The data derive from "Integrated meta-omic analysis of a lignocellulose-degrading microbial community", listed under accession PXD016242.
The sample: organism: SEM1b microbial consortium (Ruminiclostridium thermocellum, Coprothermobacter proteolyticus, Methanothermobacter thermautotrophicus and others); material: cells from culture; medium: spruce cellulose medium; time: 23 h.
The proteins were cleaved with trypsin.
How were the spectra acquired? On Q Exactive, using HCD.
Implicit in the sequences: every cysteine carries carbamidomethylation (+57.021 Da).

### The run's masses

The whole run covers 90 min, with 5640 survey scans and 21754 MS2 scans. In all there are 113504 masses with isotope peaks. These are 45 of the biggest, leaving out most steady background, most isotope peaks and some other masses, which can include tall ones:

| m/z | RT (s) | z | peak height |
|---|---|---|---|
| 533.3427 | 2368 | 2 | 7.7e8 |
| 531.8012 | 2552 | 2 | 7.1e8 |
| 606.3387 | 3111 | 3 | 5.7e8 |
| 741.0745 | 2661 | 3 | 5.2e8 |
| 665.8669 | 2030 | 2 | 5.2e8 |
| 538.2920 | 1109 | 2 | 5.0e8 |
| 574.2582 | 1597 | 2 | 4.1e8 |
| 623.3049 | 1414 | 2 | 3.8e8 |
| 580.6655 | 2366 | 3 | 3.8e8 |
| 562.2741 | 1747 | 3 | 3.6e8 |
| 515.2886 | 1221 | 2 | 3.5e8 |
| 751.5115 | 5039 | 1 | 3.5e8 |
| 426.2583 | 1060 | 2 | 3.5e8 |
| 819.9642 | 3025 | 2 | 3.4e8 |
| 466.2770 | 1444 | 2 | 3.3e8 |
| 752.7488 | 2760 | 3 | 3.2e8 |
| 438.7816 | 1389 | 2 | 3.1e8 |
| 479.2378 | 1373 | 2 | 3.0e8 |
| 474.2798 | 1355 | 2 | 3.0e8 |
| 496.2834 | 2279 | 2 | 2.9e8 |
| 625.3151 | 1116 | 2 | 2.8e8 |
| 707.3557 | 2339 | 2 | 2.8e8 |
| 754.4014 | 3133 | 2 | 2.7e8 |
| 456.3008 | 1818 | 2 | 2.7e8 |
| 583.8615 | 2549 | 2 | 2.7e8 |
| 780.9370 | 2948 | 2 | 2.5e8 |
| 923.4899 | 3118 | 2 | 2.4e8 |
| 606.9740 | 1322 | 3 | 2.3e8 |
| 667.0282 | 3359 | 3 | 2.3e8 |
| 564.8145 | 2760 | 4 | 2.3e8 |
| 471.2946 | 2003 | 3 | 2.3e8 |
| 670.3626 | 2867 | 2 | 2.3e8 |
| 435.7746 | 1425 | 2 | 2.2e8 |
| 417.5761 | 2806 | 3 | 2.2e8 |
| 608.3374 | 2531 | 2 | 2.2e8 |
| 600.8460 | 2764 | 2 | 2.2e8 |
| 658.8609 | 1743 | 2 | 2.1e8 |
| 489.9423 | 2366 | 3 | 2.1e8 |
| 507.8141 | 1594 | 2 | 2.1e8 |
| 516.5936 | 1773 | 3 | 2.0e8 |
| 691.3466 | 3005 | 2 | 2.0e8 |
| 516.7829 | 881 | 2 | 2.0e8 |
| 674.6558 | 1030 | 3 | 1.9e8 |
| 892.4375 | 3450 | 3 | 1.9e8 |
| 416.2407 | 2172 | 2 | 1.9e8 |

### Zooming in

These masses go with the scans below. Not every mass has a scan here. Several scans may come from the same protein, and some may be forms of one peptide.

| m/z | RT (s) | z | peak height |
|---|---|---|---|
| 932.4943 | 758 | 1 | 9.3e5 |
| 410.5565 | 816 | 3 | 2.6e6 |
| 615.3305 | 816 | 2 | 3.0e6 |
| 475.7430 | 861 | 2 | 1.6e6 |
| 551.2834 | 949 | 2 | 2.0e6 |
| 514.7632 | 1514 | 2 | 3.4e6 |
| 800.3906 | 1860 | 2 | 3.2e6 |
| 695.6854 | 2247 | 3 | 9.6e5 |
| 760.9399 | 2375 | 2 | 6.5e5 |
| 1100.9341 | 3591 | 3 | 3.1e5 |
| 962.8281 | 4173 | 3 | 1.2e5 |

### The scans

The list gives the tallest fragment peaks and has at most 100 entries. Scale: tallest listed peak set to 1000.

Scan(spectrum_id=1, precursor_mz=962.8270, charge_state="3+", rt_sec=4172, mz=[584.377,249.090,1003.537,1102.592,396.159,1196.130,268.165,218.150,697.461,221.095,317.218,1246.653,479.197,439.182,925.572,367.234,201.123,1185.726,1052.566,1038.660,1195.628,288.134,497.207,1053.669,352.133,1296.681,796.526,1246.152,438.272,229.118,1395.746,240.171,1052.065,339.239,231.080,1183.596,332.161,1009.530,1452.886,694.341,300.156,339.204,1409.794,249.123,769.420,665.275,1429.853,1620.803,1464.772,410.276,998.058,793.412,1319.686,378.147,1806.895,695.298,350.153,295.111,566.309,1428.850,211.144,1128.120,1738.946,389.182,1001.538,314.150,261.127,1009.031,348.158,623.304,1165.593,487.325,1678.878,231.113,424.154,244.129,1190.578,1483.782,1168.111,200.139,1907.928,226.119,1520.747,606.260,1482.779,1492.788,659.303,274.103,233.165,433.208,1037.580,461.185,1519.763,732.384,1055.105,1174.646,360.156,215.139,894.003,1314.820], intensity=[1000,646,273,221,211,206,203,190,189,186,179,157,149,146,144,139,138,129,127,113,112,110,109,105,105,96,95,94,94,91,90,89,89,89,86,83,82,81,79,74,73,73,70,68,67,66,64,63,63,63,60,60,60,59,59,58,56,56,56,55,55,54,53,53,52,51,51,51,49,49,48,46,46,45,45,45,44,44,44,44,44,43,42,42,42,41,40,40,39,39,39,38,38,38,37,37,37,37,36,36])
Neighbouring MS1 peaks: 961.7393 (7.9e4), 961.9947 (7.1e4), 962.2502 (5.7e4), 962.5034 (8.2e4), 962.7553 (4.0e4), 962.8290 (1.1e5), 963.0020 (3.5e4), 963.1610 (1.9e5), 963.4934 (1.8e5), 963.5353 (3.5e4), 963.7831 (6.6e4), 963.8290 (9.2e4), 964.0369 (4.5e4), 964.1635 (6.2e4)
Proposed peptide: M(ox)TFTWTTTDEEVDKFLEVIPGIVAK (prob. 0.99)
Protein: Iron-sulfur cofactor synthesis protein (nifS, B5Y9N1, Coprothermobacter proteolyticus)
Peak annotations:
mz,ion
200.139,y2-H2O
201.123,y2-NH3
211.144,int IP
218.150,y2
221.095,a2
231.080,b2-H2O
231.113,int TF-H2O
244.129,int DK
249.090,b2
249.123,int TF
268.165,int IPG
288.134,int TW
317.218,y3
332.161,b3-CH4SO
367.234,int VIPG
378.147,b3-H2O
389.182,int TWT
396.159,b3
433.208,b4-CH4SO
438.272,int PGIVA
479.197,b4-H2O
487.325,y5
497.207,b4
584.377,y6
665.275,b5-H2O
697.461,y7
796.526,y8
925.572,y9
1001.538,y18^2+
1038.660,y10
1052.065,y19^2+
1052.566,y19^2+ isotope
1102.592,y20^2+
1185.726,y11
1195.628,y21^2+
1196.130,y21^2+ isotope
1246.152,y22^2+
1246.653,y22^2+ isotope
1319.686,y23^2+
1428.850,y13
1429.853,y13 isotope
Probably co-isolated: DLAEAIRPDTTLVSIMMANNEIGTIQPIKELAAIAK, charge 4, m/z 963.53; its peaks: b2 229.118, b3 300.156, b7 769.420, y10 1053.669, b11 1183.596, b12 1296.681, b13 1395.746, y14 1452.886, b14 1482.779

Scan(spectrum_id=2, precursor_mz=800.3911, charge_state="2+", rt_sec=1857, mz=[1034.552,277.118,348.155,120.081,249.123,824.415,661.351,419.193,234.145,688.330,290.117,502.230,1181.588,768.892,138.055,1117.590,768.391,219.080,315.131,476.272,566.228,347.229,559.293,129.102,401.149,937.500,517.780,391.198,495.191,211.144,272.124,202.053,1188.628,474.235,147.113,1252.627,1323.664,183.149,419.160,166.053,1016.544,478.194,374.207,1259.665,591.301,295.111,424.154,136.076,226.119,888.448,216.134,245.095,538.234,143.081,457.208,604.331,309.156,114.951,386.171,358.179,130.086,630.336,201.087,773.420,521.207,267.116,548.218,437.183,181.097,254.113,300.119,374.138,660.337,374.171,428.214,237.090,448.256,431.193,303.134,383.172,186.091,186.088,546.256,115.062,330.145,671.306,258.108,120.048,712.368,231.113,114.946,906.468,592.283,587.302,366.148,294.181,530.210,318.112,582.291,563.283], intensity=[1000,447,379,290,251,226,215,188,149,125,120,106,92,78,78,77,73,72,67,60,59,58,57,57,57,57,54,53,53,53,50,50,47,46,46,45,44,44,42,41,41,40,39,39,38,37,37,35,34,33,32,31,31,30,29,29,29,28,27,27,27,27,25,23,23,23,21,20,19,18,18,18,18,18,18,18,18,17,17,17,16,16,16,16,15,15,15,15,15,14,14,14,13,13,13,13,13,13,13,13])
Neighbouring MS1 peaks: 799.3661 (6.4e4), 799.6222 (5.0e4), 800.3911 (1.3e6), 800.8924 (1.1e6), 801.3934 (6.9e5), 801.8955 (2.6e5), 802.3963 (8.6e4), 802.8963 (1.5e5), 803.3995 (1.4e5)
Proposed peptide: FEAAM(ox)PLYGNE(me)ISK (prob. 0.60)
Protein: Aminomethyltransferase (gcvT, A0A1H2VIG7, Tepidimicrobium xylanilyticum), if the peptide is right
Peak annotations:
mz,ion
120.081,immonium F
129.102,y1-H2O
130.086,y1-NH3
136.076,immonium Y
143.081,int AA
147.113,y1
183.149,int PL-CO
201.087,int EA
211.144,int PL
216.134,y2-H2O
219.080,int AM(ox)
234.145,y2
245.095,int M(ox)P
249.123,a2
254.113,int EAA-H2O
258.108,int NE(me)
272.124,int EAA
277.118,b2
290.117,int AAM(ox)
315.131,int GNE(me)
330.145,b3-H2O
347.229,y3
348.155,b3
358.179,int M(ox)PL
374.207,int PLY
391.198,a4
419.160,int EAAM(ox)
419.193,b4
428.214,int GNE(me)I
478.194,int YGNE(me)
502.230,b5-CH4SO
517.780,y9^2+
538.234,a5
548.218,b5-H2O
566.228,b5
582.291,y10-H2O^2+
587.302,y5-NH3
591.301,y10^2+
604.331,y5
661.351,y6
688.330,int PLYGNE(me)
712.368,b7-CH4SO
768.391,precursor-CH4SO^2+
768.892,precursor-CH4SO^2+ isotope
824.415,y7
937.500,y8
1016.544,y9-H2O
1034.552,y9
1117.590,y10-CH4SO
1181.588,y10
1188.628,y11-CH4SO
1252.627,y11
1259.665,y12-CH4SO
1323.664,y12

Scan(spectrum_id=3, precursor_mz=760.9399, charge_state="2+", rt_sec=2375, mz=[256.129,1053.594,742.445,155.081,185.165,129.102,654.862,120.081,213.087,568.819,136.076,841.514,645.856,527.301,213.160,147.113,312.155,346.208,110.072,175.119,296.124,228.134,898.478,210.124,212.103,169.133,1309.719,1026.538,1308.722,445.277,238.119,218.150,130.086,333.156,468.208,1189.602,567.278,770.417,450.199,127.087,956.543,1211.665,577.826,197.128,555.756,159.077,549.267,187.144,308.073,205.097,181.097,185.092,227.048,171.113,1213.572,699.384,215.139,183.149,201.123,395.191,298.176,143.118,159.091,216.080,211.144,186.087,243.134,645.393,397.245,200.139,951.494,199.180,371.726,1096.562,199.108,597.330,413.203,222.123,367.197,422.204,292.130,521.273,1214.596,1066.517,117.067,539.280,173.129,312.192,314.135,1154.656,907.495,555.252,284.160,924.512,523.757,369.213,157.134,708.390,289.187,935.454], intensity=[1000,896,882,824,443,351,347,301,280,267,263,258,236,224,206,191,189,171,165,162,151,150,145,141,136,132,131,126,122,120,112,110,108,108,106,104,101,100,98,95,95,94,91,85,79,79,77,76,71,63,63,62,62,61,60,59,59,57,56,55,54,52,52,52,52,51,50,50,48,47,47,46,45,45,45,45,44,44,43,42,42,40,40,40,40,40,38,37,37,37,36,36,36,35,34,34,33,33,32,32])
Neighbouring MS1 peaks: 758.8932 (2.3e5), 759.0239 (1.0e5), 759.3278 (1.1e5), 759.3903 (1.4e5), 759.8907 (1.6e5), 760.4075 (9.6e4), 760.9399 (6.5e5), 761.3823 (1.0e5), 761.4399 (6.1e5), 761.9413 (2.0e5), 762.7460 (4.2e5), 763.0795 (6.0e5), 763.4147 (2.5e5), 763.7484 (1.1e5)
Proposed peptide: IVPGTPDVPSIVGAAK (prob. 0.99)
Protein: Iron-sulfur cofactor synthesis protein (nifS, B5Y9N1, Coprothermobacter proteolyticus)
Peak annotations:
mz,ion
129.102,y1-H2O
130.086,y1-NH3
147.113,y1
185.165,a2
200.139,y2-H2O
201.123,y2-NH3
213.160,b2
218.150,y2
228.134,int VGA
238.119,int PGT-H2O
256.129,int PGT
284.160,int VPS
289.187,y3
296.124,int TPD-H2O
298.176,int PSI
312.155,int PDV
314.135,int TPD
346.208,y4
371.726,y8^2+
397.245,int VPSI
413.203,int TPDV
445.277,y5
468.208,int PGTPD
527.301,y11^2+
567.278,int PGTPDV
568.819,y12-H2O^2+
577.826,y12^2+
597.330,y13-H2O^2+
645.393,y7
645.856,y14-H2O^2+
654.862,y14^2+
742.445,y8
841.514,y9
956.543,y10
1053.594,y11
1211.665,y13
1308.722,y14
1309.719,y14 isotope

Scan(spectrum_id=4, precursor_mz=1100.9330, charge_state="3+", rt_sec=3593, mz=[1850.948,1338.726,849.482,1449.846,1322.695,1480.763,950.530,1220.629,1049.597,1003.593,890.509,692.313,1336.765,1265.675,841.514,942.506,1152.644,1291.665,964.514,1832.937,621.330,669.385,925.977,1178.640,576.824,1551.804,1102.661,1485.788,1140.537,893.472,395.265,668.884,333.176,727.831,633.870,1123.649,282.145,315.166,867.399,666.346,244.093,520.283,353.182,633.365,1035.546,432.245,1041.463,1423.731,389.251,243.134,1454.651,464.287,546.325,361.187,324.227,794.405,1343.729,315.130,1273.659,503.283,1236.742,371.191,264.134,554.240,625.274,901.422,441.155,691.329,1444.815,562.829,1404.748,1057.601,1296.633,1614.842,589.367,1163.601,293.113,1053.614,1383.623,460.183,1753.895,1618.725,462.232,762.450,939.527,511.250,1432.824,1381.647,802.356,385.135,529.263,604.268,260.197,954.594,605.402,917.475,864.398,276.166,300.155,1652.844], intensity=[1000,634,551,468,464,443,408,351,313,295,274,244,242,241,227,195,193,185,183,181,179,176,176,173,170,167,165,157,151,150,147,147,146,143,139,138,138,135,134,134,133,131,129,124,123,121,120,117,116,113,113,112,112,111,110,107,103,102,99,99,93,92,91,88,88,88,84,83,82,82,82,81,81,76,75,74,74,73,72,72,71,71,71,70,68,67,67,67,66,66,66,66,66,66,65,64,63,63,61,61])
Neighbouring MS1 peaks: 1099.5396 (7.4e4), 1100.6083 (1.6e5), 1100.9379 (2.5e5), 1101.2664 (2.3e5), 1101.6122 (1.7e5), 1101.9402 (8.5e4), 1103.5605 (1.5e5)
Proposed peptide: NVFENKPLPIIAIPTTAGTGSEVTPYSILTR selected as M+1 (prob. 0.99)
Protein: Iron-containing alcohol dehydrogenase (Cthe_2579, A3DIK0, Acetivibrio thermocellus)
Peak annotations:
mz,ion
244.093,int EN
276.166,y2
282.145,int PTT-H2O
300.155,int PTT
324.227,int LPI
361.187,b3
371.191,int PTTA
389.251,y3
395.265,int PIIA
520.283,b9^2+
529.263,int PTTAGT
576.824,b10^2+
589.367,y5
604.268,b5
605.402,int PLPIIA
633.365,b11^2+
633.870,b11^2+ isotope
668.884,b12^2+
669.385,b12^2+ isotope
849.482,y7
925.977,y18^2+
942.506,b8
950.530,y8
1049.597,y9
1152.644,b10
1178.640,y10
1265.675,y11
1322.695,y12
1336.765,b12
1423.731,y13
1432.824,b13-NH3
1449.846,b13
1480.763,y14
1551.804,y15
1652.844,y16
1753.895,y17
1832.937,y18-H2O
1850.948,y18

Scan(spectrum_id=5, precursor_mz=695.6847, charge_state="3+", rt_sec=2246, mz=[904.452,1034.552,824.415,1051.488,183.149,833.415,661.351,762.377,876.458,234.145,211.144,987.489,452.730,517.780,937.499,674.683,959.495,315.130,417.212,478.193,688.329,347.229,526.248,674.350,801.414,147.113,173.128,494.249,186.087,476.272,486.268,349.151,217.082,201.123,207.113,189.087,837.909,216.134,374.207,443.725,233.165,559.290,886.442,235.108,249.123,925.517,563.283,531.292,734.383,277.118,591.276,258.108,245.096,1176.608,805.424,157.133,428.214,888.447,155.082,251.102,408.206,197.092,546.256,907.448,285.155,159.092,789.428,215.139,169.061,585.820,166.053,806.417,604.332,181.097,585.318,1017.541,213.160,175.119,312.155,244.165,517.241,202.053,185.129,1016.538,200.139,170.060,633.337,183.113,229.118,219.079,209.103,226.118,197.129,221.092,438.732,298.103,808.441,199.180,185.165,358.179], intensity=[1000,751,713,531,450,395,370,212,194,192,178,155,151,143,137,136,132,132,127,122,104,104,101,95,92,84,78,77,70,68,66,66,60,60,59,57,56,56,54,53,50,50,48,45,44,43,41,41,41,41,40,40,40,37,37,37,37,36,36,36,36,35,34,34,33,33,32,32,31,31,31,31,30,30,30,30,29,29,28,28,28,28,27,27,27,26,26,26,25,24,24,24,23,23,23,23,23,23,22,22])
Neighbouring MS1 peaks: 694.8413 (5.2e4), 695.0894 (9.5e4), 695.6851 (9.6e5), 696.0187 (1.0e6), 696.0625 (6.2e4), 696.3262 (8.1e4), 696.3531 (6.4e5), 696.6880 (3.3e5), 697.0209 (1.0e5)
Proposed peptide: DTLRFEAAM(ox)PLYGNE(me)ISK (prob. 0.70)
Protein: Aminomethyltransferase (gcvT, A0A1H2VIG7, Tepidimicrobium xylanilyticum), if the peptide is right
Peak annotations:
mz,ion
147.113,y1
173.128,int IS-CO
183.113,int IS-H2O
183.149,int PL-CO
189.087,a2
197.129,int TL-H2O
201.123,int IS
211.144,int PL
215.139,int TL
216.134,y2-H2O
217.082,b2
219.079,int AM(ox)
221.092,int YG
234.145,y2
245.096,int M(ox)P
249.123,int FE-CO
258.108,int NE(me)
277.118,int FE
312.155,b3-H2O
315.130,int GNE(me)
347.229,y3
358.179,int M(ox)PL
374.207,int PLY
408.206,b7-H2O^2+
417.212,b7^2+
428.214,int GNE(me)I
443.725,b8-H2O^2+
452.730,b8^2+
478.193,int YGNE(me)
486.268,b4
517.241,b9-H2O^2+
517.780,y9^2+
526.248,b9^2+
604.332,y5
633.337,b5
661.351,y6
674.350,precursor-CH4SO^3+
674.683,precursor-CH4SO^3+ isotope
688.329,int PLYGNE(me)
734.383,a6
762.377,b6
805.424,a7
824.415,y7
833.415,b7
876.458,a8
886.442,b8-H2O
904.452,b8
937.499,y8
987.489,b9-CH4SO
1016.538,y9-H2O
1017.541,y9-H2O isotope
1034.552,y9
1051.488,b9

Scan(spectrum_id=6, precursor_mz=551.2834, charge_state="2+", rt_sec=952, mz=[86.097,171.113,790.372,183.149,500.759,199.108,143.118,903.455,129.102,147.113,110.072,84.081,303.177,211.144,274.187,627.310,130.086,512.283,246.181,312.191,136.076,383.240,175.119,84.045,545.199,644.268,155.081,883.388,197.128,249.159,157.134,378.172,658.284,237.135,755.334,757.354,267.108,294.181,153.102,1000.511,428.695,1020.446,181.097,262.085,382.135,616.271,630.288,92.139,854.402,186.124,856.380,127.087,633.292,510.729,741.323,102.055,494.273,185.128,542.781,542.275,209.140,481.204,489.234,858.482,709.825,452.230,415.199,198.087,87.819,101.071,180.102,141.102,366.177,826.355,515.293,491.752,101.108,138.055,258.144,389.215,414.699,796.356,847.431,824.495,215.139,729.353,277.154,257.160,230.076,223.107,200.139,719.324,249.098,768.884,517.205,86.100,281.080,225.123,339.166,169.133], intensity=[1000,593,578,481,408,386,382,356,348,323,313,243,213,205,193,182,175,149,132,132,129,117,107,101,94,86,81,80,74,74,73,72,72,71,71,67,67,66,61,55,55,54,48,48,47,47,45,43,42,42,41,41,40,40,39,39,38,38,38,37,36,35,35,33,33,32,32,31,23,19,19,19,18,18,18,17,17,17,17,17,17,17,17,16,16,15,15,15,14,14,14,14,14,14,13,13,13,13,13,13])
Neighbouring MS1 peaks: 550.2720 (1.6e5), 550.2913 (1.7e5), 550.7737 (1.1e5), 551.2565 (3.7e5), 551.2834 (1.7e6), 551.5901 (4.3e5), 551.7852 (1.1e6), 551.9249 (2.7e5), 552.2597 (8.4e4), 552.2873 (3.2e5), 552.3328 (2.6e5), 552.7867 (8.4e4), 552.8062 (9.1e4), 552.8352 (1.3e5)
Proposed peptide: TPLYDEHVK (prob. 0.99)
Protein: Aminomethyltransferase (gcvT, A0A1H2VIG7, Tepidimicrobium xylanilyticum)
Peak annotations:
mz,ion
84.045,immonium E-H2O
84.081,immonium K-NH3
86.097,immonium L/I
101.108,immonium K
102.055,immonium E
110.072,immonium H
129.102,y1-H2O
130.086,y1-NH3
136.076,immonium Y
147.113,y1
171.113,a2
181.097,b2-H2O
183.149,int PL-CO
199.108,b2
209.140,int HV-CO
211.144,int PL
237.135,int HV
246.181,y2
249.098,int EH-H2O
249.159,int LY-CO
267.108,int EH
277.154,int LY
294.181,b3-H2O
312.191,b3
366.177,int EHV
382.135,int DEH
383.240,y3
428.695,b7^2+
452.230,y7^2+
481.204,int DEHV
489.234,int PLYD
491.752,y8-H2O^2+
494.273,y4-H2O
500.759,y8^2+
512.283,y4
542.275,precursor-H2O^2+
542.781,precursor-H2O^2+ isotope
545.199,int YDEH
627.310,y5
719.324,b6
755.334,int PLYDEH
790.372,y6
856.380,b7
903.455,y7
1000.511,y8
Probably co-isolated: ALM(ox)TTVHSYTNDQR, charge 3, m/z 551.60; its peaks: y1 175.119, b2 185.128, y2 303.177, y5 633.292, y6 796.356, y7 883.388, y8 1020.446

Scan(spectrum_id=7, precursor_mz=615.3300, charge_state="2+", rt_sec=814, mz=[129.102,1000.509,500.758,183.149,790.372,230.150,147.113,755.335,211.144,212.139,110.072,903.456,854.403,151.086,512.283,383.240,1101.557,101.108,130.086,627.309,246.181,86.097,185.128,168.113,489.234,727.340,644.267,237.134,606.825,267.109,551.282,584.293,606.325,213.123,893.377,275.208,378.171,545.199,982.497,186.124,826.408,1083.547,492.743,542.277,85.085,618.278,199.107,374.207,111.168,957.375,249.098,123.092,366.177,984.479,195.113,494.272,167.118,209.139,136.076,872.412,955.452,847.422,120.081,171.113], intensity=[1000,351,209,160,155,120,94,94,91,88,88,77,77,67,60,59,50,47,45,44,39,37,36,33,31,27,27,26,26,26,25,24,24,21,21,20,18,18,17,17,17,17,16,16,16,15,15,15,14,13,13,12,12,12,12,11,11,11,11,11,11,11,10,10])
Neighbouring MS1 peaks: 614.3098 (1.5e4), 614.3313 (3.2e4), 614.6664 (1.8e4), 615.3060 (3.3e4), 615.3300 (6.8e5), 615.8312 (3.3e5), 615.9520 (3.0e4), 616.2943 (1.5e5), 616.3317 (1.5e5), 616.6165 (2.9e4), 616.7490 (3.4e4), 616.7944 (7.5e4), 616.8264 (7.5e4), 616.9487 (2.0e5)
Against scan 6, the neutral mass is about 128.09 Da heavier. Recurring here: scan 6's y2, y3, y4, y5, y6, y7, y8 and y8^2+. Moved by the same mass, divided by the ion's charge: that scan's b6 to 847.422 (b7 here), b7 to 984.479 (b8 here), b7^2+ to 492.743 (b8^2+ here).
Proposed peptide: KTPLYDEHVK (prob. 0.99)
Protein: Aminomethyltransferase (gcvT, A0A1H2VIG7, Tepidimicrobium xylanilyticum)
Peak annotations:
mz,ion
86.097,immonium L/I
101.108,a1
110.072,immonium H
129.102,y1-H2O
130.086,y1-NH3
136.076,immonium Y
147.113,y1
171.113,int TP-CO
183.149,int PL-CO
199.107,int TP
209.139,int HV-CO
211.144,int PL
212.139,b2-H2O
213.123,b2-NH3
230.150,b2
237.134,int HV
246.181,y2
249.098,int EH-H2O
267.109,int EH
366.177,int EHV
374.207,int PLY
383.240,y3
489.234,int PLYD
492.743,b8^2+
494.272,y4-H2O
500.758,y8^2+
512.283,y4
542.277,b9^2+
545.199,int YDEH
551.282,y9^2+
606.325,precursor-H2O^2+
606.825,precursor-H2O^2+ isotope
618.278,int PLYDE
627.309,y5
755.335,int PLYDEH
790.372,y6
847.422,b7
903.456,y7
982.497,y8-H2O
984.479,b8
1000.509,y8
1083.547,b9
1101.557,y9

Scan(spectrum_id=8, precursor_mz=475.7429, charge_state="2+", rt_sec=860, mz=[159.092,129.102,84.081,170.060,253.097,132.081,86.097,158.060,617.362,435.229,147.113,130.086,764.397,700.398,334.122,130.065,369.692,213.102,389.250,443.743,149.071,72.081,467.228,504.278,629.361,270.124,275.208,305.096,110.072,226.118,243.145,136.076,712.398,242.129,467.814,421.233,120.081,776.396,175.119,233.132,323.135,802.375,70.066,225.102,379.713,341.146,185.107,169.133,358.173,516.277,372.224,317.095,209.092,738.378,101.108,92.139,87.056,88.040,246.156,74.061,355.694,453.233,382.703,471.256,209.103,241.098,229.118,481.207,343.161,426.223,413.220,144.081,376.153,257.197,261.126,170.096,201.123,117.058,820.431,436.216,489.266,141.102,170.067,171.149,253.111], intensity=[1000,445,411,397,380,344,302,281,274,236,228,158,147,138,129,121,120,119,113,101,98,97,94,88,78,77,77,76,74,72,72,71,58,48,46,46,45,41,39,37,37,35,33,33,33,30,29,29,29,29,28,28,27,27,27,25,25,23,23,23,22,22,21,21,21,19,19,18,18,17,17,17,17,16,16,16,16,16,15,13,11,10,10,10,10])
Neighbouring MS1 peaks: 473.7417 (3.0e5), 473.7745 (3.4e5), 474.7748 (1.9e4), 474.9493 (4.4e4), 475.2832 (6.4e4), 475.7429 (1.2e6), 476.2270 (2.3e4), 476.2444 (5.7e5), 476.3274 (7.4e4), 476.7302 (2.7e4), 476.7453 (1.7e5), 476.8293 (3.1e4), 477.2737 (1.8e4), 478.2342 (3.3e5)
Proposed peptide: WM(ox)IDNKK (prob. 0.99)
Protein: Aminomethyltransferase (gcvT, A0A1H2VIG7, Tepidimicrobium xylanilyticum)
Peak annotations:
mz,ion
84.081,immonium K-NH3
86.097,immonium L/I
87.056,immonium N
88.040,immonium D
101.108,immonium K
129.102,y1-H2O
130.086,y1-NH3
147.113,y1
159.092,immonium W
257.197,y2-H2O
270.124,b2-CH4SO
275.208,y2
334.122,b2
343.161,int IDN
358.173,int DNK
372.224,y3-NH3
376.153,int M(ox)ID
382.703,y6^2+
389.250,y3
443.743,precursor-CH4SO^2+
467.228,precursor-NH3^2+
471.256,int IDNK
504.278,y4
617.362,y5
700.398,y6-CH4SO
764.397,y6

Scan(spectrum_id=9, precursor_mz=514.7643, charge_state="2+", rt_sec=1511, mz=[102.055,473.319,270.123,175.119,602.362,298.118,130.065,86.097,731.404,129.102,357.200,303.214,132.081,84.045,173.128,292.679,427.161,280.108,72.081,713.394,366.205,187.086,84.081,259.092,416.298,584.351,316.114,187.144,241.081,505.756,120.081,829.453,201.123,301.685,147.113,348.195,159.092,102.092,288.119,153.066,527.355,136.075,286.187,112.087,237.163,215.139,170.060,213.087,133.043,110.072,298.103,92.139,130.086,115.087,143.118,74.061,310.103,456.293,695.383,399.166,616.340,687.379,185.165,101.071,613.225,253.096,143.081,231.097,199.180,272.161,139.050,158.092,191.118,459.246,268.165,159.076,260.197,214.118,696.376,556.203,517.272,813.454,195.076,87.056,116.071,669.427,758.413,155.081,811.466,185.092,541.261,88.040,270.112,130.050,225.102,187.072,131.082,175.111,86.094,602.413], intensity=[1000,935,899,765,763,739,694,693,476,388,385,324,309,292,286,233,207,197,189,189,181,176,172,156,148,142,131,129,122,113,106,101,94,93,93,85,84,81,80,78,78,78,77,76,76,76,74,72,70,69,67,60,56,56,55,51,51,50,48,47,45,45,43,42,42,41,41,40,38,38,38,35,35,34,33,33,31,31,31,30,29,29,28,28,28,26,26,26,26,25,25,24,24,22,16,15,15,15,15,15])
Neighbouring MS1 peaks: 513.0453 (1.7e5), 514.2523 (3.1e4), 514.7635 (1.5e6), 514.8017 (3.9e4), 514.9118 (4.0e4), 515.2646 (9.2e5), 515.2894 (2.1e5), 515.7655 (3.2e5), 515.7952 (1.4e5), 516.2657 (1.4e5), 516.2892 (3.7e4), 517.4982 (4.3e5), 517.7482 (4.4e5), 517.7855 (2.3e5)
Proposed peptide: (pyro)-QWEEGLKR (prob. 0.99)
Protein: Aminomethyltransferase (gcvT, A0A1H2VIG7, Tepidimicrobium xylanilyticum)
Peak annotations:
mz,ion
84.045,a1
84.081,immonium K-NH3
86.097,immonium L/I
101.071,immonium Q
102.055,immonium E
112.087,immonium R-NH3
158.092,y1-NH3
159.076,int EG-CO
159.092,immonium W
175.119,y1
187.072,int EG
231.097,int EE-CO
237.163,y4^2+
241.081,int EE-H2O
259.092,int EE
270.123,a2
280.108,b2-H2O
286.187,y2-NH3
292.679,y5-H2O^2+
298.103,int EEG-H2O
298.118,b2
301.685,y5^2+
303.214,y2
316.114,int EEG
357.200,y6-H2O^2+
366.205,y6^2+
399.166,a3
416.298,y3
427.161,b3
456.293,y4-NH3
459.246,y7^2+
473.319,y4
505.756,precursor-H2O^2+
556.203,b4
584.351,y5-H2O
602.362,y5
613.225,b5
713.394,y6-H2O
731.404,y6

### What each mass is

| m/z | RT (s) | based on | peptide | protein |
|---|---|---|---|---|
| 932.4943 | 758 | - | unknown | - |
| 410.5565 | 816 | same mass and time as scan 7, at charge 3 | KTPLYDEHVK | gcvT |
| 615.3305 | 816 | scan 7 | KTPLYDEHVK | gcvT |
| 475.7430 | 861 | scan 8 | WM(ox)IDNKK | gcvT |
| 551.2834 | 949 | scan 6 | TPLYDEHVK | gcvT |
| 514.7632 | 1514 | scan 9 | (pyro)-QWEEGLKR | gcvT |
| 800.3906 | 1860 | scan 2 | FEAAM(ox)PLYGNE(me)ISK (uncertain) | gcvT, if the peptide is right |
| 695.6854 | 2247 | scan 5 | DTLRFEAAM(ox)PLYGNE(me)ISK (uncertain) | gcvT, if the peptide is right |
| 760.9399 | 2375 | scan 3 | IVPGTPDVPSIVGAAK | nifS |
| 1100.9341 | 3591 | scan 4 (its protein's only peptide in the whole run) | NVFENKPLPIIAIPTTAGTGSEVTPYSILTR selected as M+1 | Iron-containing alcohol dehydrogenase (A3DIK0) (rests on one peptide) |
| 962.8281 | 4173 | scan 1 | M(ox)TFTWTTTDEEVDKFLEVIPGIVAK | nifS |

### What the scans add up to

- Scans 1 and 3: 2 peptides of Iron-sulfur cofactor synthesis protein (nifS, B5Y9N1, Coprothermobacter proteolyticus). These scans cover residues 236-251 and 356-380 of its 394 residues.
- Scans 6, 7, 8 and 9: 4 peptides of Aminomethyltransferase (gcvT, A0A1H2VIG7, Tepidimicrobium xylanilyticum). These scans cover residues 5-14, 124-130 and 278-285 of its 365 residues. Scans 2 and 5 may belong here too.